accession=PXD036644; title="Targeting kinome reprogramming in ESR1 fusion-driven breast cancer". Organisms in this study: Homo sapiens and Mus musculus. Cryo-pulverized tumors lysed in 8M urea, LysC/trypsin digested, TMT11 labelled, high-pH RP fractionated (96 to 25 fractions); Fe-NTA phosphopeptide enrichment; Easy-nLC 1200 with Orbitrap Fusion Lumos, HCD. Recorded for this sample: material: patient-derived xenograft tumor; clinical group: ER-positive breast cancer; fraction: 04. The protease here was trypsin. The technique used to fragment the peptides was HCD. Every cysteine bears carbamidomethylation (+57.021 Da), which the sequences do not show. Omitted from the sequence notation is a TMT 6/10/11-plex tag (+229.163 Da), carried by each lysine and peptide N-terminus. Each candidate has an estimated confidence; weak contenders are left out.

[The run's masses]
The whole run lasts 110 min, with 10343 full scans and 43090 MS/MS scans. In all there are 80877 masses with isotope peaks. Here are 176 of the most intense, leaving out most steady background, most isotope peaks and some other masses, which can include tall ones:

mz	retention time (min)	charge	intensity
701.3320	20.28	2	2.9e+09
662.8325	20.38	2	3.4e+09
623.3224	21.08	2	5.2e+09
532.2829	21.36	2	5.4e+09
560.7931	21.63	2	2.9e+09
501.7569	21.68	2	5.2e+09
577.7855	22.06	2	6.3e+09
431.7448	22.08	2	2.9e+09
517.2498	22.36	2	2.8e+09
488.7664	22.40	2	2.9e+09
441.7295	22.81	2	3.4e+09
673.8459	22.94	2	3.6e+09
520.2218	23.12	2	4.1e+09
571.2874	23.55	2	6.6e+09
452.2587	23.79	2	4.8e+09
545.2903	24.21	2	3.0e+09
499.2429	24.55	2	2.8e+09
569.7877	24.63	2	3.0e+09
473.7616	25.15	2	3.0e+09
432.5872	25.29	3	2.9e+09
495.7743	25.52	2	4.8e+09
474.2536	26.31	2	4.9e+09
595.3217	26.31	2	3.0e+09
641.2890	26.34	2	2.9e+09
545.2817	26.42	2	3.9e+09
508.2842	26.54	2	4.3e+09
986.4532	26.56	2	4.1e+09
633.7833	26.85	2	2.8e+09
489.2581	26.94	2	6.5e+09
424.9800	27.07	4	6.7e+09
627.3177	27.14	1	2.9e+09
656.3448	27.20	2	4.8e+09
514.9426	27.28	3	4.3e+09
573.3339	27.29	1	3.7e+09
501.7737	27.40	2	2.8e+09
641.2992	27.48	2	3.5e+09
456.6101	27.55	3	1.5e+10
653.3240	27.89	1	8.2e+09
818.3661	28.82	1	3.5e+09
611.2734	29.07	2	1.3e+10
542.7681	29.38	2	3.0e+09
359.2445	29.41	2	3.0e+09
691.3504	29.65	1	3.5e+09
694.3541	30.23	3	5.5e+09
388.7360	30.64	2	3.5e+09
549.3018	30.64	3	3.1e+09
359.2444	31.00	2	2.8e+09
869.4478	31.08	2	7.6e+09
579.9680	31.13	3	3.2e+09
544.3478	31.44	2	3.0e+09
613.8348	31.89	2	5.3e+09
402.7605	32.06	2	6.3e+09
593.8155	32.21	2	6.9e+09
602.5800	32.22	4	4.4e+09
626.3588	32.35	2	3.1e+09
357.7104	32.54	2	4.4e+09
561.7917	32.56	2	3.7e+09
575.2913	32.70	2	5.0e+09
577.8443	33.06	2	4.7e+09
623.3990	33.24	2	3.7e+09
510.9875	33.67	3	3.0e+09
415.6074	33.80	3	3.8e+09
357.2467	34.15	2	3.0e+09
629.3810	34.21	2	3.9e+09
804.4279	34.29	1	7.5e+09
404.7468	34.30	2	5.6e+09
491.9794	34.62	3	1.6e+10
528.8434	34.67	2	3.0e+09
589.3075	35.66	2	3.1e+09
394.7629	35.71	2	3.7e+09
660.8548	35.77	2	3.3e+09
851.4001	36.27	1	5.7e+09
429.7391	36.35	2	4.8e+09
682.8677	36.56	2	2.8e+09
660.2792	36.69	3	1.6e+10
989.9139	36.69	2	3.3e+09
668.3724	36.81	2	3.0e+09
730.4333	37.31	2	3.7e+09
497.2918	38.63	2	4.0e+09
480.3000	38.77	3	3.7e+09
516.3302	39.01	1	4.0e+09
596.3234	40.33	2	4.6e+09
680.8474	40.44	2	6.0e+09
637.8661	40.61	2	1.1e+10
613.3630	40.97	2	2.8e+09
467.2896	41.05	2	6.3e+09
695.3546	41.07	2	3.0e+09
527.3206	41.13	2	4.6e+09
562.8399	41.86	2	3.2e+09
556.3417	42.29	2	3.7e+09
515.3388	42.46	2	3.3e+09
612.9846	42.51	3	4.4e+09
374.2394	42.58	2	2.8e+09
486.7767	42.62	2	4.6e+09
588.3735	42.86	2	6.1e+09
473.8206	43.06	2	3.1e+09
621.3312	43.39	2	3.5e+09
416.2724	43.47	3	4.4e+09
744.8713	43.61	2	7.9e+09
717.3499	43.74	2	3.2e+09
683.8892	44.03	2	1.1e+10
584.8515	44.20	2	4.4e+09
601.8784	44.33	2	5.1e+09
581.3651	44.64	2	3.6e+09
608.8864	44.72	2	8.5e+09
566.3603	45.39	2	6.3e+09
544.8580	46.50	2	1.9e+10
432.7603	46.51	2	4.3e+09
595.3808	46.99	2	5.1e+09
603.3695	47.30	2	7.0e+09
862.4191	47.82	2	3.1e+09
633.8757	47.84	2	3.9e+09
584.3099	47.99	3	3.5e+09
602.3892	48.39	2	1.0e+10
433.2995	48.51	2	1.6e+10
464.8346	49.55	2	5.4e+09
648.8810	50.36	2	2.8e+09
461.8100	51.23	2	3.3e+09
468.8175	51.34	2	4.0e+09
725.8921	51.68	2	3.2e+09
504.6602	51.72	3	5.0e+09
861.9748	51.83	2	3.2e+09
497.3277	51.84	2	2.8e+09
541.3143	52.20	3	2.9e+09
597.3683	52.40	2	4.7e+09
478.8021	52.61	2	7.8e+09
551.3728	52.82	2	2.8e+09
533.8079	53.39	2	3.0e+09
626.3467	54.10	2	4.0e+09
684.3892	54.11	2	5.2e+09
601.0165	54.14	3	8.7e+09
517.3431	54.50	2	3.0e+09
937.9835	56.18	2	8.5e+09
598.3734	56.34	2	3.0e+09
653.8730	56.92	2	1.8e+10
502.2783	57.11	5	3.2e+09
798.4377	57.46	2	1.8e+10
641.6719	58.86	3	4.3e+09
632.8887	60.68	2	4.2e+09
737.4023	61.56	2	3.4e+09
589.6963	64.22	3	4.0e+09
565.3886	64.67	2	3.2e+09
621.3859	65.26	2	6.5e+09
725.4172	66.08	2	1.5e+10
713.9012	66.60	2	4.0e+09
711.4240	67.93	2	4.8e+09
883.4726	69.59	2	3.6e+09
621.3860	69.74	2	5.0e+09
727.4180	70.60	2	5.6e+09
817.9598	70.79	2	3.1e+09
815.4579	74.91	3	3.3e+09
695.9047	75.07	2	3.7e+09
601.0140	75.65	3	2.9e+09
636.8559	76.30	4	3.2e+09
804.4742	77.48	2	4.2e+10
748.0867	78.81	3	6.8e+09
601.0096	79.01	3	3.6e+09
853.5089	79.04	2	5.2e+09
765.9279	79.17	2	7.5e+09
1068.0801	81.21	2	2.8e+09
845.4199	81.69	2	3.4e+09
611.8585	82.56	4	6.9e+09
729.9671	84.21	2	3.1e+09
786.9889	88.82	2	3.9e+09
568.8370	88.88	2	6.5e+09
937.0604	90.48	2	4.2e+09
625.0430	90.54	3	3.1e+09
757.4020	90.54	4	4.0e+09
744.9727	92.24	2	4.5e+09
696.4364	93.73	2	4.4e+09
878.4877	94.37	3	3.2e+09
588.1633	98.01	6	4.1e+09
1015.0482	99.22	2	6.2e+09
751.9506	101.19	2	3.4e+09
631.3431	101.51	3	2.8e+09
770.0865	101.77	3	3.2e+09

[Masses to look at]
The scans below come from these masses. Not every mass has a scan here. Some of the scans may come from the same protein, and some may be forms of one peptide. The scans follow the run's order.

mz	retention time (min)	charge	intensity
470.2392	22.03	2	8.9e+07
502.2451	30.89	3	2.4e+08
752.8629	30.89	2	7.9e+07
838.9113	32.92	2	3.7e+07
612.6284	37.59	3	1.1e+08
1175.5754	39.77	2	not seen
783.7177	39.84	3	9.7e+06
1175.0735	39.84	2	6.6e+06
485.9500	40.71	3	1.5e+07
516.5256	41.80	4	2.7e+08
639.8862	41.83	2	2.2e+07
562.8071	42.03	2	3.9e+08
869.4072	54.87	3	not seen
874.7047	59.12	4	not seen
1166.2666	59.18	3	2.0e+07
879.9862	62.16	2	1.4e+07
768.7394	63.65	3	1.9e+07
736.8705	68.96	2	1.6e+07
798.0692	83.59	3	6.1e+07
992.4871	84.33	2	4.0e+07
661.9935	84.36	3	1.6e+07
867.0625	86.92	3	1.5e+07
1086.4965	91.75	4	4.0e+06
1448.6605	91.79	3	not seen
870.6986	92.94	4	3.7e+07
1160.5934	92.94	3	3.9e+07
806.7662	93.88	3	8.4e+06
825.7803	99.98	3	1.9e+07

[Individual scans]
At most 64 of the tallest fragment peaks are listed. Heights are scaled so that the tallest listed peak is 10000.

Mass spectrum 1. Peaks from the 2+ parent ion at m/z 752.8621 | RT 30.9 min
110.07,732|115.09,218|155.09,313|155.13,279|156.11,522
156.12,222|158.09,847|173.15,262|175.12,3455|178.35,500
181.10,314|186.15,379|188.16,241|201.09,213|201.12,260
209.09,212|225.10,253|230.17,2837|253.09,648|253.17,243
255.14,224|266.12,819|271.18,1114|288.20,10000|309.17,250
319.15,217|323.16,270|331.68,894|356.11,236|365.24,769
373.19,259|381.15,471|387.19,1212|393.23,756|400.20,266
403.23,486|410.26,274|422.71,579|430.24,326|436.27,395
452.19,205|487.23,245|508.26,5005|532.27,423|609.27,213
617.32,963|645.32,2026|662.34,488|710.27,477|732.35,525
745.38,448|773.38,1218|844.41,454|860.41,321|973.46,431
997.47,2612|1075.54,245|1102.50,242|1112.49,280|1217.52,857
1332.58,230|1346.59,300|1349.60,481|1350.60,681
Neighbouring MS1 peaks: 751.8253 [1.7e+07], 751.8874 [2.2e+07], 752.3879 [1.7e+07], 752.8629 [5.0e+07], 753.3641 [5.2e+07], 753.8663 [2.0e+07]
Sequences that fit: {"YDHQAEEDLR": "99%"}
From: Calponin-3 (CNN3, Q15417, Homo sapiens)
Peak annotations:
- imm(H), 110.07
- y1-NH3, 158.09
- y1, 175.12
- int. AE, 201.09
- int. DH-CO, 225.10
- cleaved tag, 230.17
- int. DH, 253.09
- int. HQ, 266.12
- y2-NH3, 271.18
- y2, 288.20
- a1, 365.24
- int. DHQ, 381.15
- b1, 393.23
- y3, 403.23
- b5++, 422.71
- int. DHQA, 452.19
- b6++, 487.23
- b2, 508.26
- y4, 532.27
- b8++, 609.27
- a3, 617.32
- b3, 645.32
- y6, 732.35
- a4, 745.38
- b4, 773.38
- b5, 844.41
- y7, 860.41
- b6, 973.46
- y8, 997.47
- b7, 1102.50
- y9, 1112.49
- b8, 1217.52

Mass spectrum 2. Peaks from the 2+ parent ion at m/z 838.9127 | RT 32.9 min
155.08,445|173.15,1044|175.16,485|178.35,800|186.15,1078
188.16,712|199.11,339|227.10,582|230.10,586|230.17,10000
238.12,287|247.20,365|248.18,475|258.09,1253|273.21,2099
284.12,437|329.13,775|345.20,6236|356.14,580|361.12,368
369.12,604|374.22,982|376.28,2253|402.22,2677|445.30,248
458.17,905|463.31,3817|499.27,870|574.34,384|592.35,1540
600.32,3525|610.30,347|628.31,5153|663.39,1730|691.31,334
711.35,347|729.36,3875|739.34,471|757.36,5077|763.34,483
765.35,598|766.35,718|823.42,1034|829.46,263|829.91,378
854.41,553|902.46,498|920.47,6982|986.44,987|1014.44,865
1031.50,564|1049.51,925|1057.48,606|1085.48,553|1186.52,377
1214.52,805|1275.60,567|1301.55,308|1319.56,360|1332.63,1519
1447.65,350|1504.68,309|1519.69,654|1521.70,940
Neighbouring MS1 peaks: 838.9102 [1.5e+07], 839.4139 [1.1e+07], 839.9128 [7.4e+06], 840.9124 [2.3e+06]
Sequences that fit: {"DGPEEPCAESK": "99%"}
From: Neurabin-1 (PPP1R9A, Q9ULJ8, Homo sapiens)
Peak annotations:
- int. GP, 155.08
- int. PE-CO, 199.11
- int. PE, 227.10
- int. PC-CO, 230.10
- cleaved tag, 230.17
- int. PC, 258.09
- int. GPE, 284.12
- int. PCA, 329.13
- b1, 345.20
- int. PEE, 356.14
- int. CAE, 361.12
- a2, 374.22
- y1, 376.28
- b2, 402.22
- y2-H2O, 445.30
- int. EPCA, 458.17
- y2, 463.31
- b3, 499.27
- y3-H2O, 574.34
- y3, 592.35
- a4, 600.32
- b4-H2O, 610.30
- b4, 628.31
- y4, 663.39
- a5, 729.36
- b5-H2O, 739.34
- b5, 757.36
- y5, 823.42
- prec-H2O++, 829.91
- b6, 854.41
- y6-H2O, 902.46
- y6, 920.47
- a7, 986.44
- b7, 1014.44
- y7-H2O, 1031.50
- y7, 1049.51
- a8, 1057.48
- b8, 1085.48
- a9, 1186.52
- b9, 1214.52
- y9, 1275.60
- b10, 1301.55
- y10, 1332.63

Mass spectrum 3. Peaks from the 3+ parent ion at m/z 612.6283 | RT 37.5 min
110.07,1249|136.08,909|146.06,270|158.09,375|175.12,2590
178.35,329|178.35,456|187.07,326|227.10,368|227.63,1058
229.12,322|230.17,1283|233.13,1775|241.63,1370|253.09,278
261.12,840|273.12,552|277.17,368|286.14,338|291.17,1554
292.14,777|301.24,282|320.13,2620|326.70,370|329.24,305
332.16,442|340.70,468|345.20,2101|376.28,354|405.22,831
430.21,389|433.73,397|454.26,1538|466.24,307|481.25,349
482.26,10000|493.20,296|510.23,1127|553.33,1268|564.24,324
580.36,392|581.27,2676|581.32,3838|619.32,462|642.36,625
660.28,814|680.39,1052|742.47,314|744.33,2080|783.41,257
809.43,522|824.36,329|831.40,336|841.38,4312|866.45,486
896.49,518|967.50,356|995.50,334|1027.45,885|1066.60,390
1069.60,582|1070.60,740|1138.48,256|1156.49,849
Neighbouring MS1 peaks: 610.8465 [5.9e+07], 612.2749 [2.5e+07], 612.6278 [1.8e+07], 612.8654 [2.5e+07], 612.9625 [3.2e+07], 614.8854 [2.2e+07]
Sequences that fit: {"DHVVEGEPYAGYDR": "99%"}
From: Glycosaminoglycan xylosylkinase (FAM20B, O75063, Homo sapiens)
Peak annotations:
- imm(H), 110.07
- imm(Y), 136.08
- y1-NH3, 158.09
- y1, 175.12
- int. EG, 187.07
- int. EP, 227.10
- int. VE, 229.12
- cleaved tag, 230.17
- int. PY-CO, 233.13
- b2++, 241.63
- int. PY, 261.12
- y2-NH3, 273.12
- int. VEG, 286.14
- b3++, 291.17
- int. PYA, 332.16
- b4++, 340.70
- b1, 345.20
- b5++, 405.22
- b6++, 433.73
- a2, 454.26
- b2, 482.26
- y4-NH3, 493.20
- y4, 510.23
- a3, 553.33
- y5-NH3, 564.24
- y5, 581.27
- b3, 581.32
- b4, 680.39
- y6, 744.33
- b5, 809.43
- y7-NH3, 824.36
- y7, 841.38
- b6, 866.45
- a7, 967.50
- b7, 995.50
- y9, 1027.45
- y10-H2O, 1138.48
- y10, 1156.49

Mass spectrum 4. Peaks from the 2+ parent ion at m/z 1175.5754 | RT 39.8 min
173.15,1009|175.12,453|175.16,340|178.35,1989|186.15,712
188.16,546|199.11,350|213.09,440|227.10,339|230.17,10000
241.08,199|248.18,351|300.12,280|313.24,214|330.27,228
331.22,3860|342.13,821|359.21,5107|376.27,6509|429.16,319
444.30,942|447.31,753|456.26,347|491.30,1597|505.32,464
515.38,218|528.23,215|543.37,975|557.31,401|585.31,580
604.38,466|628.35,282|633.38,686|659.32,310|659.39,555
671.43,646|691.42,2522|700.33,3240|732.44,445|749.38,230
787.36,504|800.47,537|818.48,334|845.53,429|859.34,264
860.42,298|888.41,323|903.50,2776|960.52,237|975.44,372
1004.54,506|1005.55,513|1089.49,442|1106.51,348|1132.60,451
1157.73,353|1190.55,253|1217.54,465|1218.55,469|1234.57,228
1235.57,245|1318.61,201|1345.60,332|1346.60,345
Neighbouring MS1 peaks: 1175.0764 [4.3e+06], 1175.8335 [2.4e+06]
Sequences that fit: {"EPEDSTSNQQTPDSIDK with an M+1 precursor": "99%"}
From: Neurabin-1 (PPP1R9A, Q9ULJ8, Homo sapiens)
Peak annotations:
- int. TP, 199.11
- int. PD, 213.09
- int. PE, 227.10
- cleaved tag, 230.17
- int. PDS, 300.12
- a1, 331.22
- int. PED, 342.13
- b1, 359.21
- y1, 376.27
- int. PEDS, 429.16
- b2, 456.26
- y2, 491.30
- int. PDSID, 528.23
- a3, 557.31
- b3, 585.31
- y3, 604.38
- y4, 691.42
- b4, 700.33
- b5, 787.36
- a6, 860.42
- b6, 888.41
- y6, 903.50
- b7, 975.44
- y7, 1004.54
- y7 isotope, 1005.55
- b8, 1089.49
- y8, 1132.60
- b9, 1217.54
- b9 isotope, 1218.55
- b10, 1345.60
- b10 isotope, 1346.60

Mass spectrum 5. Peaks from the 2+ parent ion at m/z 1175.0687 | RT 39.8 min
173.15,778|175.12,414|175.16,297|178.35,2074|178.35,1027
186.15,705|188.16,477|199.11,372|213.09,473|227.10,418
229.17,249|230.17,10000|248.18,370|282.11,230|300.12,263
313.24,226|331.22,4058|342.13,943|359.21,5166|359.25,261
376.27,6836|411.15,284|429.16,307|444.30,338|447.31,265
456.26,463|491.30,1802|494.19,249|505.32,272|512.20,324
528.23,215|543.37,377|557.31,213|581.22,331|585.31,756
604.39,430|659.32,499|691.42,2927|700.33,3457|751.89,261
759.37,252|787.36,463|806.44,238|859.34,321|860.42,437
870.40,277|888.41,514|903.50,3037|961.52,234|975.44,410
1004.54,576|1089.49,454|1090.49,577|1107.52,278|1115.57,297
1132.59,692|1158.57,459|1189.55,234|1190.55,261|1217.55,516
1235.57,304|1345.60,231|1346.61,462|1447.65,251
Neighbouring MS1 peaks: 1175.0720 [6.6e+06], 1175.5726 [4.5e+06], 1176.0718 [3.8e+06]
Sequences that fit: {"EPEDSTSNQQTPDSIDK": "99%"}
From: Neurabin-1 (PPP1R9A, Q9ULJ8, Homo sapiens)
Peak annotations:
- int. TP, 199.11
- int. PD, 213.09
- int. PE, 227.10
- cleaved tag, 230.17
- int. PDS-H2O, 282.11
- int. PDS, 300.12
- a1, 331.22
- int. PED, 342.13
- b1, 359.21
- y1-NH3, 359.25
- y1, 376.27
- int. PEDS, 429.16
- b2, 456.26
- y2, 491.30
- int. PDSID, 528.23
- a3, 557.31
- b3, 585.31
- y3, 604.39
- y4, 691.42
- b4, 700.33
- a5, 759.37
- b5, 787.36
- y5, 806.44
- a6, 860.42
- b6-H2O, 870.40
- b6, 888.41
- y6, 903.50
- b7, 975.44
- y7, 1004.54
- b8, 1089.49
- b8 isotope, 1090.49
- y8-NH3, 1115.57
- y8, 1132.59
- a9, 1189.55
- a9 isotope, 1190.55
- b9, 1217.55
- b10, 1345.60

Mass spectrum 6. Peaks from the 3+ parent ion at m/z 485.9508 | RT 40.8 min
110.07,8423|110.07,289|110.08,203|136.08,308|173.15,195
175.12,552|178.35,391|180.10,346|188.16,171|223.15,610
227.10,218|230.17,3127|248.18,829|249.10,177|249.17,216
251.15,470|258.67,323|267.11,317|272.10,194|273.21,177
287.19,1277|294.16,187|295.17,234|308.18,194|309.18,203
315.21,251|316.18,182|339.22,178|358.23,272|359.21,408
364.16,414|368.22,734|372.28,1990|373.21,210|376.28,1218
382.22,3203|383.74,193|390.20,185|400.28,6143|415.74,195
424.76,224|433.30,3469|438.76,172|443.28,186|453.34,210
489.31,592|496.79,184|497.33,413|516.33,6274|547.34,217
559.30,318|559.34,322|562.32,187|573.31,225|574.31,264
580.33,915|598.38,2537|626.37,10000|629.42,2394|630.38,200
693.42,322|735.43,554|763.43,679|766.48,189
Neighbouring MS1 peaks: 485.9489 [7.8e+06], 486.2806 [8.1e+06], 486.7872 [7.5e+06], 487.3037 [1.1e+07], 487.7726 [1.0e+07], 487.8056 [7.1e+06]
Sequences that fit: {"GIPEHLM(ox)GK": "99%"}
From: Lysine-specific demethylase 3B (KDM3B, Q7LBC6, Homo sapiens)
Peak annotations:
- imm(H), 110.07
- int. HL-CO, 223.15
- int. PE, 227.10
- cleaved tag, 230.17
- int. EH-H2O, 249.10
- int. HL, 251.15
- int. EH, 267.11
- b1, 287.19
- int. PEH, 364.16
- a2, 372.28
- b5-H2O++, 373.21
- y1, 376.28
- b5++, 382.22
- y5-CH4SO++, 383.74
- b2, 400.28
- y5++, 415.74
- y2, 433.30
- b6++, 438.76
- b3, 497.33
- y3-CH4SO, 516.33
- y3-H2O, 562.32
- y3, 580.33
- a4, 598.38
- b4, 626.37
- y4-CH4SO, 629.42
- y4, 693.42
- a5, 735.43
- b5, 763.43
- y5-CH4SO, 766.48

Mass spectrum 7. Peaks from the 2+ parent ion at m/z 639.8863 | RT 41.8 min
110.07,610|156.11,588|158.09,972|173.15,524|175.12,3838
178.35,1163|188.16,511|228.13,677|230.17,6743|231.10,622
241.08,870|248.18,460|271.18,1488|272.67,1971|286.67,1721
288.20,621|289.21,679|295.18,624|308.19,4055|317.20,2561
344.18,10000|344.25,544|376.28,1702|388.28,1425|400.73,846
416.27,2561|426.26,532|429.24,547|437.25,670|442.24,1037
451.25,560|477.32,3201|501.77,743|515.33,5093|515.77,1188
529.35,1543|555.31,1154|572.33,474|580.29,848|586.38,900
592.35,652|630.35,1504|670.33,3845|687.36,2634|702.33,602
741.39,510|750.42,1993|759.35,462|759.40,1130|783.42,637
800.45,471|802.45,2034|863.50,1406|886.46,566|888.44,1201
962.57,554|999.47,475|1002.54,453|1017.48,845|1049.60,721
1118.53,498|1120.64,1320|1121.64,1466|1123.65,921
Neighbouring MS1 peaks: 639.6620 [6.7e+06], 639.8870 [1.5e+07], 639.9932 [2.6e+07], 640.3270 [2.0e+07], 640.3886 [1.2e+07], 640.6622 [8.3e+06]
Sequences that fit: {"SVLGTDTK": "99%"}
From: Lysine-specific demethylase 3B (KDM3B, Q7LBC6, Homo sapiens)
Peak annotations:
- cleaved tag, 230.17
- a1, 289.21
- b1, 317.20
- y1, 376.28
- a2, 388.28
- b2, 416.27
- y2, 477.32
- b3, 529.35
- b4, 586.38
- y3, 592.35
- y5, 750.42
- b6, 802.45
- y6, 863.50
- y7, 962.57

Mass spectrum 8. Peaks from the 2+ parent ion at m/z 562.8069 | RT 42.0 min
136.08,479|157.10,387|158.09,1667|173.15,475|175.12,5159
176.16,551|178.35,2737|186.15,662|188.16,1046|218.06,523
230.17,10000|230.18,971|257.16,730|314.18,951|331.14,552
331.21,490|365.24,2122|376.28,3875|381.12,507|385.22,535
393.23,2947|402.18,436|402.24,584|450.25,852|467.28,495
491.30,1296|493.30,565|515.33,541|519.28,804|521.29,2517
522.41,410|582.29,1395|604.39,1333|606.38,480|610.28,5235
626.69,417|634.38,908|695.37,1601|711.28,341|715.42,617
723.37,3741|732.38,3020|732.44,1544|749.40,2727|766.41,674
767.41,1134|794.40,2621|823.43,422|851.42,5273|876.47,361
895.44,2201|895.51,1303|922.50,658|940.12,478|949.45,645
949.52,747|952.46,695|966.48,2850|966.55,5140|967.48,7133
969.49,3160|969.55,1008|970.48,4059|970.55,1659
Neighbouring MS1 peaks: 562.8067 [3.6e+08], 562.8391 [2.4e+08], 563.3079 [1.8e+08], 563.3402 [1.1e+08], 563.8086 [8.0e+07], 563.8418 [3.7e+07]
Sequences that fit: {"YGCLAGVR": "99%"}
From: Protein RCC2 (RCC2, Q9P258, Homo sapiens)
Peak annotations:
- imm(Y), 136.08
- y1-NH3, 158.09
- y1, 175.12
- cleaved tag, 230.17
- y2-NH3, 257.16
- y3-NH3, 314.18
- int. GCL, 331.14
- y3, 331.21
- a1, 365.24
- y4-NH3, 385.22
- b1, 393.23
- int. GCLA, 402.18
- y4, 402.24
- b2, 450.25
- y5, 515.33
- a3, 582.29
- b3, 610.28
- a4, 695.37
- b4, 723.37
- y7, 732.38
- a5, 766.41
- b5, 794.40
- a6, 823.43
- b6, 851.42

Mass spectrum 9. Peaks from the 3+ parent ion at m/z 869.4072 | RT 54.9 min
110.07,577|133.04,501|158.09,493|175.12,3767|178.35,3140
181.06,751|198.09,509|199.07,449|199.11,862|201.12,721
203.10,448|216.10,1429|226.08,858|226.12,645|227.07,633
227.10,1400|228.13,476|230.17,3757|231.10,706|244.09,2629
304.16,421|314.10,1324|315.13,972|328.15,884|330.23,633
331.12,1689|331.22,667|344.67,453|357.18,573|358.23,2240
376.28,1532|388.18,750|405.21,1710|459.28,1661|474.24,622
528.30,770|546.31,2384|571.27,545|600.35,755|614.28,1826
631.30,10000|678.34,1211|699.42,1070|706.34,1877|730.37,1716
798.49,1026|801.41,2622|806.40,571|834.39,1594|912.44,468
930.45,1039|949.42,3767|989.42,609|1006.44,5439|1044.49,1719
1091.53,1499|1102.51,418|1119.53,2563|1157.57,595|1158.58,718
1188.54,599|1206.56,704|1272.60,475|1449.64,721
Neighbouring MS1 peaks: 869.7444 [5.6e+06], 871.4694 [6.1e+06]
Sequences that fit: {"QTSCQDGLSQDLNEAVPETER": "99%"}
From: Neurabin-1 (PPP1R9A, Q9ULJ8, Homo sapiens)
Peak annotations:
- imm(C(cam)), 133.04
- y1-NH3, 158.09
- y1, 175.12
- int. SQ-H2O, 198.09
- int. PE-CO, 199.11
- int. LS, 201.12
- int. ET-CO, 203.10
- int. SQ, 216.10
- int. PE, 227.10
- int. LN, 228.13
- cleaved tag, 230.17
- int. ET, 231.10
- int. QD, 244.09
- y2, 304.16
- int. NEA, 315.13
- int. PET, 328.15
- a1, 330.23
- int. SQD, 331.12
- y6-NH3++, 357.18
- b1, 358.23
- y3-NH3, 388.18
- y3, 405.21
- b2, 459.28
- b3-H2O, 528.30
- b3, 546.31
- y5-NH3, 614.28
- y5, 631.30
- a4, 678.34
- b4, 706.34
- y6, 730.37
- y7, 801.41
- a5, 806.40
- b5, 834.39
- y8-H2O, 912.44
- y8, 930.45
- b6, 949.42
- b7-NH3, 989.42
- b7, 1006.44
- y9, 1044.49
- a8, 1091.53
- b8-NH3, 1102.51
- b8, 1119.53
- y10, 1157.57
- y10 isotope, 1158.58
- b9-H2O, 1188.54
- b9, 1206.56
- y11, 1272.60
- b11, 1449.64

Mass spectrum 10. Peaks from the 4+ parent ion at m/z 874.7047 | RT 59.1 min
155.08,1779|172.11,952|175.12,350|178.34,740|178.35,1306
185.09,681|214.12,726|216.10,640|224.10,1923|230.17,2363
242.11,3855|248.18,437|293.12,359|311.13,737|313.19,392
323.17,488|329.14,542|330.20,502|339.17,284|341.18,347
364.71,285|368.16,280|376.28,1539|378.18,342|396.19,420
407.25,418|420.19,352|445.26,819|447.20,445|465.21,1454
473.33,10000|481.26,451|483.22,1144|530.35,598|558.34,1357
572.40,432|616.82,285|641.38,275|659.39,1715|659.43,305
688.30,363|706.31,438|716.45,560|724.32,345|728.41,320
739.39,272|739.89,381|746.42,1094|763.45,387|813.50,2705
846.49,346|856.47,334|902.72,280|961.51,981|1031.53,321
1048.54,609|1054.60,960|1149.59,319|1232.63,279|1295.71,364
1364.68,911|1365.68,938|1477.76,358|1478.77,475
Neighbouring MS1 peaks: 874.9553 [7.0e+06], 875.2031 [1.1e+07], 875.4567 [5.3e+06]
Sequences that fit: {"TNLTSQSSTTNLPGSPGSPGSPGSPGSPGSVPK": "99%"}
From: Serine/threonine-protein phosphatase 4 regulatory subunit 3A (PPP4R3A, Q6IN85, Homo sapiens)
Peak annotations:
- int. PG, 155.08
- int. SP, 185.09
- int. SQ, 216.10
- int. PGS-H2O, 224.10
- cleaved tag, 230.17
- int. PGS, 242.11
- int. SPGS, 329.14
- int. PGSP, 339.17
- int. PGSV, 341.18
- y1, 376.28
- int. PGSPG, 396.19
- y6++, 407.25
- b2, 445.26
- y2, 473.33
- int. PGSPGS, 483.22
- a3, 530.35
- b3, 558.34
- y3, 572.40
- b4-H2O, 641.38
- b4, 659.39
- y4, 659.43
- y5, 716.45
- b5-H2O, 728.41
- b5, 746.42
- y6, 813.50
- b6-H2O, 856.47
- b7, 961.51
- b8, 1048.54
- y9, 1054.60
- b9, 1149.59
- b10-H2O, 1232.63
- y12, 1295.71
- b11, 1364.68
- b11 isotope, 1365.68
- b12, 1477.76
- b12 isotope, 1478.77

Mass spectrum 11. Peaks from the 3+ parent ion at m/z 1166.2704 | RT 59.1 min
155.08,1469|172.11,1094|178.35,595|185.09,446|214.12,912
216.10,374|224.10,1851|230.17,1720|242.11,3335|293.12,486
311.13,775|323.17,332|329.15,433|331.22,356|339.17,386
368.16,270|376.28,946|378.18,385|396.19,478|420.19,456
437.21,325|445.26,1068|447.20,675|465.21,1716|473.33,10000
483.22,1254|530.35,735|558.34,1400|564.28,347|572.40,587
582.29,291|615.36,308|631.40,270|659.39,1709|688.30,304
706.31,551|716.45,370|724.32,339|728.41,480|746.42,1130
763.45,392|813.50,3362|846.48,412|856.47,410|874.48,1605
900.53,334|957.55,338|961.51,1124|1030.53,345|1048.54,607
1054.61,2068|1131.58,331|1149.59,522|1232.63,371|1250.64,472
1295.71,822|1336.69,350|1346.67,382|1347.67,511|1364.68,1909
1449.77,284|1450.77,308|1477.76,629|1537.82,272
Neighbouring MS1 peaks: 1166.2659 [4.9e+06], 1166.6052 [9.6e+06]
Sequences that fit: {"TNLTSQSSTTNLPGSPGSPGSPGSPGSPGSVPK with an M+1 precursor": "99%"}
From: Serine/threonine-protein phosphatase 4 regulatory subunit 3A (PPP4R3A, Q6IN85, Homo sapiens)
Peak annotations:
- int. PG, 155.08
- int. SP, 185.09
- int. SQ, 216.10
- int. PGS-H2O, 224.10
- cleaved tag, 230.17
- int. PGS, 242.11
- int. SPGS, 329.15
- b1, 331.22
- int. PGSP, 339.17
- y1, 376.28
- int. PGSPG, 396.19
- b2, 445.26
- y2, 473.33
- int. PGSPGS, 483.22
- a3, 530.35
- b3, 558.34
- y3, 572.40
- a4, 631.40
- b4, 659.39
- y5, 716.45
- b5-H2O, 728.41
- b5, 746.42
- y6, 813.50
- a6, 846.48
- b6-H2O, 856.47
- b6, 874.48
- y7, 900.53
- y8, 957.55
- b7, 961.51
- b8-H2O, 1030.53
- b8, 1048.54
- y9, 1054.61
- b9-H2O, 1131.58
- b9, 1149.59
- b10-H2O, 1232.63
- b10, 1250.64
- y12, 1295.71
- a11, 1336.69
- b11-H2O, 1346.67
- b11-NH3, 1347.67
- b11, 1364.68
- a12, 1449.77
- a12 isotope, 1450.77
- b12, 1477.76

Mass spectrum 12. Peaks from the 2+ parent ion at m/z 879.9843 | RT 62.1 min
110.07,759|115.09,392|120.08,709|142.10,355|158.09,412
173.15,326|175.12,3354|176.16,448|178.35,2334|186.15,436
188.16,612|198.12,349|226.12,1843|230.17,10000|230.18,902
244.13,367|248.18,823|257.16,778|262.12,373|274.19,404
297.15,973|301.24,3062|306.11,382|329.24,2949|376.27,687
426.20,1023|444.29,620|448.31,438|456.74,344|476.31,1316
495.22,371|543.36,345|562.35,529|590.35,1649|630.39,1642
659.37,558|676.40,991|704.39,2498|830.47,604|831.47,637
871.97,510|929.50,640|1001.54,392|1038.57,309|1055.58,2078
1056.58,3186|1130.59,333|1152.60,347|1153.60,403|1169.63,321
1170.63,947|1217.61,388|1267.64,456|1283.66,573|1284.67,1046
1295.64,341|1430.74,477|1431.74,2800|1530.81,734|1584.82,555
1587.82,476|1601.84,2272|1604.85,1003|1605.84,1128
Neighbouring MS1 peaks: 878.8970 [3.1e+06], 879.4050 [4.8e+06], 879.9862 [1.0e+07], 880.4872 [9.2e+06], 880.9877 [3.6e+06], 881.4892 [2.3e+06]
Sequences that fit: {"VFNNPQAESVGIVR": "99%"}
From: Mixed lineage kinase domain-like protein (Mlkl, Q9D2Y4, Mus musculus)
Peak annotations:
- imm(F), 120.08
- y1-NH3, 158.09
- y1, 175.12
- int. SVG-H2O, 226.12
- cleaved tag, 230.17
- int. SVG, 244.13
- y2-NH3, 257.16
- y2, 274.19
- int. PQA, 297.15
- a1, 301.24
- b1, 329.24
- int. PQAE, 426.20
- y4, 444.29
- a2, 448.31
- b2, 476.31
- y5, 543.36
- a3, 562.35
- b3, 590.35
- y6, 630.39
- a4, 676.40
- b4, 704.39
- y8, 830.47
- y8 isotope, 831.47
- b6, 929.50
- y10, 1055.58
- y11-NH3, 1152.60
- y11-NH3 isotope, 1153.60
- y11, 1169.63
- y12, 1283.66
- y13, 1430.74

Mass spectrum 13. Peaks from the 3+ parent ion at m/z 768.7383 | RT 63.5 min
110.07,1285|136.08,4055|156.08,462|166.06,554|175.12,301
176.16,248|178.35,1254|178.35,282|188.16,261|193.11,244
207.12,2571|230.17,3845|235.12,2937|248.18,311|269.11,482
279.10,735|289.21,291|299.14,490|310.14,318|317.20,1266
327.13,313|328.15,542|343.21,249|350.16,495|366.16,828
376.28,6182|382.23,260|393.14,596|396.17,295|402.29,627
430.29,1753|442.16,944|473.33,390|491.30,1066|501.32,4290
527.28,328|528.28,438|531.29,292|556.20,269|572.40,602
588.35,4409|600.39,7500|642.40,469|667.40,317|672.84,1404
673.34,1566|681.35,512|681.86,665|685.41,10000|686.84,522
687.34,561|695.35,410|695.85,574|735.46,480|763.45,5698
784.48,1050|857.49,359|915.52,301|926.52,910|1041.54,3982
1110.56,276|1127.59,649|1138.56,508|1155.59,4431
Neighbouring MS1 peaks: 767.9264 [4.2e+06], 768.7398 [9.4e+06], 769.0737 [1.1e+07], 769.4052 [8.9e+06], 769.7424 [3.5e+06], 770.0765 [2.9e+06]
Sequences that fit: {"SIAVYYDNPHMVPPDK": "99%"}
From: Testis-expressed protein 264 (TEX264, Q9Y6I9, Homo sapiens)
Peak annotations:
- imm(H), 110.07
- imm(Y), 136.08
- int. PH-CO, 207.12
- cleaved tag, 230.17
- int. PH, 235.12
- int. HM, 269.11
- int. YD, 279.10
- a1, 289.21
- int. YY-CO, 299.14
- int. PPD, 310.14
- b1, 317.20
- int. YY, 327.13
- y4++, 343.21
- int. PHM, 366.16
- y1, 376.28
- int. YDN, 393.14
- a2, 402.29
- b2, 430.29
- int. YYD, 442.16
- a3, 473.33
- y2, 491.30
- b3, 501.32
- int. YYDN, 556.20
- a4, 572.40
- y3, 588.35
- b4, 600.39
- y4-H2O, 667.40
- y4, 685.41
- b10-NH3++, 686.84
- b10-NH3++ isotope, 687.34
- b10++, 695.35
- b10++ isotope, 695.85
- a5, 735.46
- b5, 763.45
- y5, 784.48
- y6, 915.52
- b6, 926.52
- b7, 1041.54
- a8, 1127.59
- b8-NH3, 1138.56
- b8, 1155.59

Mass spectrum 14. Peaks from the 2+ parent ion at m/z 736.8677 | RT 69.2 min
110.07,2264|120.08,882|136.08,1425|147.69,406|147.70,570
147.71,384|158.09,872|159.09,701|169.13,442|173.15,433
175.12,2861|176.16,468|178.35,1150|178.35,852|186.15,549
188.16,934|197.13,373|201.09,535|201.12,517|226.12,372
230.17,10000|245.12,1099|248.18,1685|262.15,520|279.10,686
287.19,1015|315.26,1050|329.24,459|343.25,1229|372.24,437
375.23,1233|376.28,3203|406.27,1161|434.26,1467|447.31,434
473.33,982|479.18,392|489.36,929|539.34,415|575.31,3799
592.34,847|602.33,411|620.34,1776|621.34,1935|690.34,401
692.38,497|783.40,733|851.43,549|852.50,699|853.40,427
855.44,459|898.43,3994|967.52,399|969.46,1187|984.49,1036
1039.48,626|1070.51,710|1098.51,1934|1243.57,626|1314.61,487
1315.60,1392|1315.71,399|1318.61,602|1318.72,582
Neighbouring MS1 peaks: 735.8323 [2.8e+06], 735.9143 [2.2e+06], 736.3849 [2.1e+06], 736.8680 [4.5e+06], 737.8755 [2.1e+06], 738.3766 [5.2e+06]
Sequences that fit: {"GFWYDAEISR": "99%"}
From: E3 ubiquitin-protein ligase UHRF1 (UHRF1, Q96T88, Homo sapiens)
Peak annotations:
- imm(F), 120.08
- imm(Y), 136.08
- y1-NH3, 158.09
- imm(W), 159.09
- y1, 175.12
- int. AE, 201.09
- int. IS, 201.12
- cleaved tag, 230.17
- y2-NH3, 245.12
- y2, 262.15
- int. YD, 279.10
- b1, 287.19
- y3, 375.23
- a2, 406.27
- b2, 434.26
- int. YDAE, 479.18
- y5, 575.31
- a3, 592.34
- b3-H2O, 602.33
- b3, 620.34
- y6, 690.34
- b4, 783.40
- y7, 853.40
- b5, 898.43
- b6, 969.46
- y8, 1039.48
- a7, 1070.51
- b7, 1098.51

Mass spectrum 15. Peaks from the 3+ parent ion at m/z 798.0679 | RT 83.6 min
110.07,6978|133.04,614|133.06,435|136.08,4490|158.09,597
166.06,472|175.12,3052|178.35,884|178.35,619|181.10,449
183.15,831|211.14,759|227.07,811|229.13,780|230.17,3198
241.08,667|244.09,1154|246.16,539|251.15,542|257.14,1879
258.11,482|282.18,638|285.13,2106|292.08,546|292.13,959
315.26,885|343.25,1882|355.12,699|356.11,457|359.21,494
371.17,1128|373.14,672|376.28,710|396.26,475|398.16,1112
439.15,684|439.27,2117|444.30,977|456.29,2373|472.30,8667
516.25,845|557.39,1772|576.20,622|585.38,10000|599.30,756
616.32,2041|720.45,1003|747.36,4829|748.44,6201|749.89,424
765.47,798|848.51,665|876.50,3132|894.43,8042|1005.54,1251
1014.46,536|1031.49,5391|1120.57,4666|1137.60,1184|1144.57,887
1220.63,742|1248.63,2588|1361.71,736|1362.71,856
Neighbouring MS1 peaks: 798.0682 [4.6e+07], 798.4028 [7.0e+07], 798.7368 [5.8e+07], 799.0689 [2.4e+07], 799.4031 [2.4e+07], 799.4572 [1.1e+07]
Sequences that fit: {"LEIYQEDQIHFMCPLAR": "99%"}
From: Testis-expressed protein 264 (TEX264, Q9Y6I9, Homo sapiens)
Peak annotations:
- imm(H), 110.07
- imm(C(cam)), 133.04
- imm(Y), 136.08
- y1-NH3, 158.09
- y1, 175.12
- int. PL-CO, 183.15
- int. PL, 211.14
- y2-NH3, 229.13
- cleaved tag, 230.17
- int. DQ, 244.09
- y2, 246.16
- int. IH, 251.15
- int. HF-CO, 257.14
- int. QE, 258.11
- int. PLA, 282.18
- int. HF, 285.13
- int. MC, 292.08
- int. YQ, 292.13
- a1, 315.26
- b1, 343.25
- int. QED-H2O, 355.12
- int. CPL, 371.17
- int. QED, 373.14
- int. FMC, 439.15
- y4-NH3, 439.27
- a2, 444.30
- y4, 456.29
- b2, 472.30
- y8++, 516.25
- a3, 557.39
- int. HFMC, 576.20
- b3, 585.38
- y5-NH3, 599.30
- y5, 616.32
- a4, 720.45
- y6, 747.36
- b4, 748.44
- b10++, 749.89
- a5, 848.51
- b5, 876.50
- y7, 894.43
- b6, 1005.54
- y8-NH3, 1014.46
- y8, 1031.49
- b7, 1120.57
- y9, 1144.57
- a8, 1220.63
- b8, 1248.63
- b9, 1361.71
- b9 isotope, 1362.71

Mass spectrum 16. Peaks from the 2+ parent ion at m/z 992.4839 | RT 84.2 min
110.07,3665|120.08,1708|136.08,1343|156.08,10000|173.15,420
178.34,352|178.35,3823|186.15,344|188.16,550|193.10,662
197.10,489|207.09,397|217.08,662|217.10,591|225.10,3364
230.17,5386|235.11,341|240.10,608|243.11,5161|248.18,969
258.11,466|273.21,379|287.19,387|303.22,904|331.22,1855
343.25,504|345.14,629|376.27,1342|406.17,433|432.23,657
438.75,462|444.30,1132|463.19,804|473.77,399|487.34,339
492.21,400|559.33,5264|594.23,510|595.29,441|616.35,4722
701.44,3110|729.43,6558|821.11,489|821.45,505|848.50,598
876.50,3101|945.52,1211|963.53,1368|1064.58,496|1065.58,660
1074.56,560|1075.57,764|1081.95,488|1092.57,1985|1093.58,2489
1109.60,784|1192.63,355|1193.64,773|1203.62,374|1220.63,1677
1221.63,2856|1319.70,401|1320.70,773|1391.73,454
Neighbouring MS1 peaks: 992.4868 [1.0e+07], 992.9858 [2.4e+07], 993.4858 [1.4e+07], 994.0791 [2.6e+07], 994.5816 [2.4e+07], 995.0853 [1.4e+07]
Sequences that fit: {"TLDGIFSEQVAMGYSH": "99%"}
From: Protein RCC2 (RCC2, Q9P258, Homo sapiens)
Peak annotations:
- imm(H), 110.07
- imm(F), 120.08
- imm(Y), 136.08
- y1, 156.08
- int. SE, 217.08
- int. FS-H2O, 217.10
- y2-H2O, 225.10
- cleaved tag, 230.17
- int. FS, 235.11
- int. EQ-H2O, 240.10
- y2, 243.11
- int. EQ, 258.11
- a1, 303.22
- b1, 331.22
- int. SEQ, 345.14
- y3, 406.17
- b2, 444.30
- y4, 463.19
- int. FSEQ, 492.21
- b3, 559.33
- y5, 594.23
- b4, 616.35
- a5, 701.44
- b5, 729.43
- a6, 848.50
- b6, 876.50
- b7-H2O, 945.52
- b7, 963.53
- a8, 1064.58
- a8 isotope, 1065.58
- b8-H2O, 1074.56
- b8, 1092.57
- b8 isotope, 1093.58
- a9, 1192.63
- b9, 1220.63
- b10, 1319.70

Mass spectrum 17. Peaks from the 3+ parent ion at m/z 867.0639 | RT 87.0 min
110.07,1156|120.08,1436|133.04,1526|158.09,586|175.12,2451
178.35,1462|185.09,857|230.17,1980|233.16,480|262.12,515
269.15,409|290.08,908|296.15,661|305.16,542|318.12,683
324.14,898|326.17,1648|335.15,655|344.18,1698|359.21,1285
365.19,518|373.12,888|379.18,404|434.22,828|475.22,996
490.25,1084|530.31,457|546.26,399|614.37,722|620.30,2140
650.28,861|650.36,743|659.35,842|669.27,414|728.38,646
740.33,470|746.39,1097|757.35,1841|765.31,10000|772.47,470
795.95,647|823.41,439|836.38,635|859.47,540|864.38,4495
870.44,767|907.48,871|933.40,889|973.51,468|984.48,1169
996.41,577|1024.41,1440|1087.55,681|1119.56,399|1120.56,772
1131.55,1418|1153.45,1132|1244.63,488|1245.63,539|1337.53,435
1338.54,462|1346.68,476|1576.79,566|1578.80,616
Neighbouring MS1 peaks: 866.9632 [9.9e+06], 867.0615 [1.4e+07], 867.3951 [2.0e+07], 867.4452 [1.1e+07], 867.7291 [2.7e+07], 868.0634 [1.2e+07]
Sequences that fit: {"EMCDVCETTLFNIHWVCR": "99%"}
From: Lysine-specific demethylase 3B (KDM3B, Q7LBC6, Homo sapiens)
Peak annotations:
- imm(H), 110.07
- imm(F), 120.08
- imm(C(cam)), 133.04
- y1-NH3, 158.09
- y1, 175.12
- cleaved tag, 230.17
- int. FN, 262.12
- int. CE, 290.08
- int. HW-CO, 296.15
- y2-NH3, 318.12
- int. HW, 324.14
- y2, 335.15
- b1, 359.21
- int. NIH, 365.19
- y5++, 379.18
- y3, 434.22
- b2, 490.25
- y4, 620.30
- b3, 650.28
- y5-NH3, 740.33
- y5, 757.35
- b4, 765.31
- a5, 836.38
- b5, 864.38
- y6, 870.44
- y7, 984.48
- a6, 996.41
- b6, 1024.41
- y8, 1131.55
- b7, 1153.45
- y9, 1244.63
- y9 isotope, 1245.63
- b9-H2O, 1337.53
- b9-H2O isotope, 1338.54

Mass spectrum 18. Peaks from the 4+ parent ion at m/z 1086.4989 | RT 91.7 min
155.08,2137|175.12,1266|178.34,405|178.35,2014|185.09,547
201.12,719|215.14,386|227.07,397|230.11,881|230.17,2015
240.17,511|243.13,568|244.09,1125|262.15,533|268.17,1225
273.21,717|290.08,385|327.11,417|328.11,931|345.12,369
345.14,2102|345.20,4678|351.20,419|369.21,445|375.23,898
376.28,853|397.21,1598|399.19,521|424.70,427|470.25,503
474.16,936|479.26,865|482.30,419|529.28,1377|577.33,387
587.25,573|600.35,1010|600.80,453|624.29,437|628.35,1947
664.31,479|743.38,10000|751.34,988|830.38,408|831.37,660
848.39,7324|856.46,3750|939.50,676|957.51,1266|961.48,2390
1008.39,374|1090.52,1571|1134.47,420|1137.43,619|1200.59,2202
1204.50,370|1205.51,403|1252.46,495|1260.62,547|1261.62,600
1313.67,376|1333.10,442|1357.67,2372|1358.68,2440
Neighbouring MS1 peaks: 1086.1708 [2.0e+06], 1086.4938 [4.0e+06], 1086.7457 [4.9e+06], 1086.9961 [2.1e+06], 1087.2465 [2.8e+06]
Sequences that fit: {"DPSVDITQDLVDESEEERFDDM(ox)SSPGLELPSCELSR with an M+1 precursor": "90%", "DPSVDITQDLVDESEEERFDDMSSP(ox)GLELPSCELSR with an M+1 precursor": "10%"}
The site of the modification is ambiguous.
From: Serine/threonine-protein phosphatase 4 regulatory subunit 3A (PPP4R3A, Q6IN85, Homo sapiens)
Peak annotations for the first candidate:
- int. PG, 155.08
- y1, 175.12
- int. PS, 185.09
- int. LS, 201.12
- int. IT, 215.14
- int. TQ, 230.11
- cleaved tag, 230.17
- int. LE, 243.13
- int. QD, 244.09
- y2, 262.15
- int. PGL, 268.17
- int. CE, 290.08
- int. PSC-H2O, 327.11
- int. PSC, 345.12
- int. TQD, 345.14
- b1, 345.20
- y3, 375.23
- int. PGLE, 397.21
- int. PSVD, 399.19
- y7++, 424.70
- int. PSCE, 474.16
- b3, 529.28
- int. PSCEL, 587.25
- a4, 600.35
- b4, 628.35
- y5, 664.31
- b5, 743.38
- y6, 751.34
- y7-H2O, 830.38
- y7-NH3, 831.37
- y7, 848.39
- b6, 856.46
- b7-H2O, 939.50
- b7, 957.51
- y8, 961.48
- y9, 1090.52
- b9, 1200.59
- y11, 1260.62
- y11 isotope, 1261.62
- b10, 1313.67
- y12, 1357.67
- y12 isotope, 1358.68

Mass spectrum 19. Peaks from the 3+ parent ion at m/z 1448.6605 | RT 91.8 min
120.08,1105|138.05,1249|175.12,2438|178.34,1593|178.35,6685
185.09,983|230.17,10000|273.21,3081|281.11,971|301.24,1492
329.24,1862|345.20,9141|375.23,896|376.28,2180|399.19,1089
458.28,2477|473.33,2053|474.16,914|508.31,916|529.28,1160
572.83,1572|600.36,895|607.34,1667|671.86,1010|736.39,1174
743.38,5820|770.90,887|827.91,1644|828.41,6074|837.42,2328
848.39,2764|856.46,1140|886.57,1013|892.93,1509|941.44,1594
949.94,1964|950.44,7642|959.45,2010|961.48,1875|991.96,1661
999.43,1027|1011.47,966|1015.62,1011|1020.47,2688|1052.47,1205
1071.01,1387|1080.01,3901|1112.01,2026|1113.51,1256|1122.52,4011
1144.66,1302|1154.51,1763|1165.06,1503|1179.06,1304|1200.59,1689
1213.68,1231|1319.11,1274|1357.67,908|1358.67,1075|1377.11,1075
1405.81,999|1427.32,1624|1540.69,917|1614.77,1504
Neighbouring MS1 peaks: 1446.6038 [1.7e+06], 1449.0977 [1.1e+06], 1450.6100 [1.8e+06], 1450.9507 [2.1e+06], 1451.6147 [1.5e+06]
Sequences that fit: {"DPSVDITQDLVDESEEERFDDM(ox)SSPGLELPSCELSR with an M+2 precursor": "80%", "DPSVDITQDLVDESEEERFDDMSSP(ox)GLELPSCELSR with an M+2 precursor": "5%"}
The site of the modification is ambiguous.
From: Serine/threonine-protein phosphatase 4 regulatory subunit 3A (PPP4R3A, Q6IN85, Homo sapiens)
Peak annotations for the first candidate:
- imm(F), 120.08
- y1, 175.12
- cleaved tag, 230.17
- b1, 345.20
- y3, 375.23
- int. PSVD, 399.19
- int. PSCE, 474.16
- b3, 529.28
- int. PGLELP, 607.34
- b5, 743.38
- y7, 848.39
- b6, 856.46
- y8, 961.48
- b9, 1200.59
- y12, 1357.67
- y12 isotope, 1358.67
- y15-CH4SO, 1614.77

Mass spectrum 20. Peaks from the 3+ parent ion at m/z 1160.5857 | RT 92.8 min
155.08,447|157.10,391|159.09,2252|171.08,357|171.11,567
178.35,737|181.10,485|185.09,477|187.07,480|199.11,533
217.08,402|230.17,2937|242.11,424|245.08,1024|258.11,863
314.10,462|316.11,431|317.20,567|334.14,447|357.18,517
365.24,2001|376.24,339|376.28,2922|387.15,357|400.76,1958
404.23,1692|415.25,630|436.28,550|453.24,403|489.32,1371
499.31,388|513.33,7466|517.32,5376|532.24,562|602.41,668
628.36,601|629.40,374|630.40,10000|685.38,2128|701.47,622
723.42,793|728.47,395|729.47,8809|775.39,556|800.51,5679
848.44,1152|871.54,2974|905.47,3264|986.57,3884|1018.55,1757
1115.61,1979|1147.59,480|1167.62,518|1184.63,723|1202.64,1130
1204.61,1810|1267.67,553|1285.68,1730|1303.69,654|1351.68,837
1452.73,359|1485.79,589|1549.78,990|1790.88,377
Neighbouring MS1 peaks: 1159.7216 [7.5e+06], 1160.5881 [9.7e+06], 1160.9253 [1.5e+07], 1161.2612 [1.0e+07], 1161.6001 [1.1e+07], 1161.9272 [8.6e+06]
Sequences that fit: {"SSIIVAADESTISWGPSPTFGELGYGDHK": "90%"}
From: Protein RCC2 (RCC2, Q9P258, Homo sapiens)
Peak annotations:
- int. GP, 155.08
- int. PS-CO, 157.10
- imm(W), 159.09
- int. VA, 171.11
- int. PT-H2O, 181.10
- int. PS, 185.09
- int. AD, 187.07
- int. PT, 199.11
- int. ES, 217.08
- cleaved tag, 230.17
- int. GPS, 242.11
- int. DE, 245.08
- int. AAD, 258.11
- int. ADE, 316.11
- b1, 317.20
- int. FGE, 334.14
- int. VAAD, 357.18
- a2, 376.24
- y1, 376.28
- int. AADE, 387.15
- b2, 404.23
- y6++, 453.24
- a3, 489.32
- b3-H2O, 499.31
- y2, 513.33
- b3, 517.32
- int. PTFGE, 532.24
- a4, 602.41
- y3, 628.36
- b4, 630.40
- y4, 685.38
- a5, 701.47
- b5, 729.47
- y12++, 775.39
- b6, 800.51
- y5, 848.44
- b7, 871.54
- y6, 905.47
- b8, 986.57
- y7, 1018.55
- b9, 1115.61
- y8, 1147.59
- b10-H2O, 1184.63
- b10, 1202.64
- y9, 1204.61
- b11-H2O, 1285.68
- b11, 1303.69
- y10, 1351.68
- y11, 1452.73
- b13-H2O, 1485.79
- y12, 1549.78
- y15, 1790.88

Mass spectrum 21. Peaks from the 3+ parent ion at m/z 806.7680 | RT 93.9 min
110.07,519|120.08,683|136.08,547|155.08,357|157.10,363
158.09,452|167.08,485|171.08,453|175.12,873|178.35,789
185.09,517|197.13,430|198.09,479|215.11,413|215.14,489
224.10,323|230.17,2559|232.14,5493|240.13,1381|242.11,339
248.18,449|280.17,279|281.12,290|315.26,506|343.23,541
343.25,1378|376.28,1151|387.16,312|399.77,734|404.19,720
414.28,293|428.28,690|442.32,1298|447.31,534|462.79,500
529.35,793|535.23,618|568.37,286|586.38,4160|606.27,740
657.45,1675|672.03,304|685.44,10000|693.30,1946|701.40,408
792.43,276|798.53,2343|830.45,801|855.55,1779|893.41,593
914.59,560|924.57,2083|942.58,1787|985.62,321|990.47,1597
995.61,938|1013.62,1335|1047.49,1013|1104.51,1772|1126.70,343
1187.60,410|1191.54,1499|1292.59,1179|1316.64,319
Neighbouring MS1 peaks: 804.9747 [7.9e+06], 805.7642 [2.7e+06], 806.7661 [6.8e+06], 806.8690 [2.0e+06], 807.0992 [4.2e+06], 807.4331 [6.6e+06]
Sequences that fit: {"LVSGVLGSALTSGGPSLSAMGN(deam)GR": "99%"}
From: Lysine-specific demethylase 3B (KDM3B, Q7LBC6, Homo sapiens)
Peak annotations:
- int. GP, 155.08
- int. GV, 157.10
- y1-NH3, 158.09
- int. PS-H2O, 167.08
- y1, 175.12
- int. PS, 185.09
- int. LT-H2O, 197.13
- y2-NH3, 215.11
- int. LT, 215.14
- int. GPS-H2O, 224.10
- cleaved tag, 230.17
- y2, 232.14
- int. GPS, 242.11
- a1, 315.26
- b1, 343.25
- y4-NH3, 387.16
- y4, 404.19
- b2, 442.32
- b3, 529.35
- y5, 535.23
- b4-H2O, 568.37
- b4, 586.38
- y6, 606.27
- a5, 657.45
- b5, 685.44
- y7, 693.30
- b6, 798.53
- b7, 855.55
- y9, 893.41
- a8, 914.59
- b8-H2O, 924.57
- b8, 942.58
- a9, 985.62
- y10, 990.47
- b9-H2O, 995.61
- b9, 1013.62
- y11, 1047.49
- y12, 1104.51
- b10, 1126.70
- y13, 1191.54
- y14, 1292.59

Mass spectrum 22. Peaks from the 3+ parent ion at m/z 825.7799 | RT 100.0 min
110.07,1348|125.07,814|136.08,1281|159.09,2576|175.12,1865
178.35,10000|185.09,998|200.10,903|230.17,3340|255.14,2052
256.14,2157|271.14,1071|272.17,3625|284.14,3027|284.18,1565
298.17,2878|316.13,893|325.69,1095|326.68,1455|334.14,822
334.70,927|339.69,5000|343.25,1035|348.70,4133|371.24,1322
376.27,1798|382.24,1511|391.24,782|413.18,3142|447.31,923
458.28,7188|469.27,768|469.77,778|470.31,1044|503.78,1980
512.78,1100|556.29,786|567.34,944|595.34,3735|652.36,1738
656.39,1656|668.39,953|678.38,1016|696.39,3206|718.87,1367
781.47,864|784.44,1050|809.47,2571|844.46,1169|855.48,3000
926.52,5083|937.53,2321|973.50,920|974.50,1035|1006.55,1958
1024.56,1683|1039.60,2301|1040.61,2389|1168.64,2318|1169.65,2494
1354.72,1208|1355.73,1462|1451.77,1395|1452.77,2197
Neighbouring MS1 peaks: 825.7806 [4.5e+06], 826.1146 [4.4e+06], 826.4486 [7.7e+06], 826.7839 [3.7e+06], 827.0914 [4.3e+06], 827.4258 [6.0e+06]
Sequences that fit: {"LDHTLQSPWEIAAQWVVPR": "99%"}
From: Glycosaminoglycan xylosylkinase (FAM20B, O75063, Homo sapiens)
Peak annotations:
- imm(H), 110.07
- imm(W), 159.09
- y1, 175.12
- int. SP, 185.09
- int. AQ, 200.10
- cleaved tag, 230.17
- y2-NH3, 255.14
- int. PW-CO, 256.14
- int. AAQ, 271.14
- y2, 272.17
- int. PW, 284.14
- b3++, 298.17
- int. WE, 316.13
- b4-H2O++, 339.69
- b1, 343.25
- b4++, 348.70
- y3, 371.24
- int. PWE, 413.18
- b2, 458.28
- b6++, 469.27
- b6++ isotope, 469.77
- y4, 470.31
- b7-H2O++, 503.78
- b7++, 512.78
- a3, 567.34
- b3, 595.34
- y5, 656.39
- a4, 668.39
- b4-H2O, 678.38
- b4, 696.39
- b10++, 718.87
- a5, 781.47
- y6, 784.44
- b5, 809.47
- y7, 855.48
- y8, 926.52
- b6, 937.53
- b7-H2O, 1006.55
- b7, 1024.56
- y9, 1039.60
- y9 isotope, 1040.61
- y10, 1168.64
- y10 isotope, 1169.65
- y11, 1354.72
- y11 isotope, 1355.73
- y12, 1451.77
- y12 isotope, 1452.77

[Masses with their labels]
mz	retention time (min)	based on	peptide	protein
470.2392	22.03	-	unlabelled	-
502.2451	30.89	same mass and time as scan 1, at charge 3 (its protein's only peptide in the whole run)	YDHQAEEDLR	CNN3 (rests on one peptide)
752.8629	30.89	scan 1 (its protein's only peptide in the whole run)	YDHQAEEDLR	CNN3 (rests on one peptide)
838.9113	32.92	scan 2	DGPEEPCAESK	PPP1R9A
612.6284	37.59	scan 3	DHVVEGEPYAGYDR	FAM20B
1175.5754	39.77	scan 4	EPEDSTSNQQTPDSIDK with an M+1 precursor	PPP1R9A
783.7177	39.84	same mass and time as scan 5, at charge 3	EPEDSTSNQQTPDSIDK	PPP1R9A
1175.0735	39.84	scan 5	EPEDSTSNQQTPDSIDK	PPP1R9A
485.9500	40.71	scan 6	GIPEHLM(ox)GK	KDM3B
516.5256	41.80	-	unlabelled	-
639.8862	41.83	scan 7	SVLGTDTK	KDM3B
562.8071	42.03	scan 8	YGCLAGVR	RCC2
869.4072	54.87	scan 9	QTSCQDGLSQDLNEAVPETER	PPP1R9A
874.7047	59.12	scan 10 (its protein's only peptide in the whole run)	TNLTSQSSTTNLPGSPGSPGSPGSPGSPGSVPK	PPP4R3A (rests on one peptide)
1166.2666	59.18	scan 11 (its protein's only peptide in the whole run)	TNLTSQSSTTNLPGSPGSPGSPGSPGSPGSVPK with an M+1 precursor	PPP4R3A (rests on one peptide)
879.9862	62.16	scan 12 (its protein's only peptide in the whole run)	VFNNPQAESVGIVR	Mlkl (rests on one peptide)
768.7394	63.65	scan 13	SIAVYYDNPHMVPPDK	TEX264
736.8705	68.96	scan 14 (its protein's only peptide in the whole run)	GFWYDAEISR	UHRF1 (rests on one peptide)
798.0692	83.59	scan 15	LEIYQEDQIHFMCPLAR	TEX264
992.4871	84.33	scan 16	TLDGIFSEQVAMGYSH	RCC2
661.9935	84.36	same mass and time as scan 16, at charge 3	TLDGIFSEQVAMGYSH	RCC2
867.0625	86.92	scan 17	EMCDVCETTLFNIHWVCR	KDM3B
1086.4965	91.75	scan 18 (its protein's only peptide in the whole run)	DPSVDITQDLVDESEEERFDDM(ox)SSPGLELPSCELSR with an M+1 precursor (site uncertain)	PPP4R3A (rests on one peptide)
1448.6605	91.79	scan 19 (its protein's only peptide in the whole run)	DPSVDITQDLVDESEEERFDDM(ox)SSPGLELPSCELSR with an M+2 precursor (site uncertain)	PPP4R3A (rests on one peptide)
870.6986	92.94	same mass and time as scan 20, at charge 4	SSIIVAADESTISWGPSPTFGELGYGDHK	RCC2
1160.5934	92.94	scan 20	SSIIVAADESTISWGPSPTFGELGYGDHK	RCC2
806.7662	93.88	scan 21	LVSGVLGSALTSGGPSLSAMGN(deam)GR	KDM3B
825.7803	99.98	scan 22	LDHTLQSPWEIAAQWVVPR	FAM20B

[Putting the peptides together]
- Scans 2, 4, 5 and 9: 3 peptides of Neurabin-1 (PPP1R9A, Q9ULJ8, Homo sapiens). These scans cover residues 302-329 and 857-877 of its 1098 residues.
- Scans 3 and 22: 2 peptides of Glycosaminoglycan xylosylkinase (FAM20B, O75063, Homo sapiens). These scans cover residues 56-74 and 130-143 of its 409 residues.
- Scans 6, 7, 17 and 21: 4 peptides of Lysine-specific demethylase 3B (KDM3B, Q7LBC6, Homo sapiens). These scans cover residues 573-580, 701-724, 836-844 and 1029-1046 of its 1761 residues.
- Scans 8, 16 and 20: 3 peptides of Protein RCC2 (RCC2, Q9P258, Homo sapiens). These scans cover residues 142-149, 440-468 and 480-495 of its 522 residues.
- Scans 10, 11, 18 and 19: 2 peptides of Serine/threonine-protein phosphatase 4 regulatory subunit 3A (PPP4R3A, Q6IN85, Homo sapiens). These scans cover residues 104-139 and 754-786 of its 833 residues.
- Scans 13 and 15: 2 peptides of Testis-expressed protein 264 (TEX264, Q9Y6I9, Homo sapiens). These scans cover residues 76-91 and 170-186 of its 313 residues.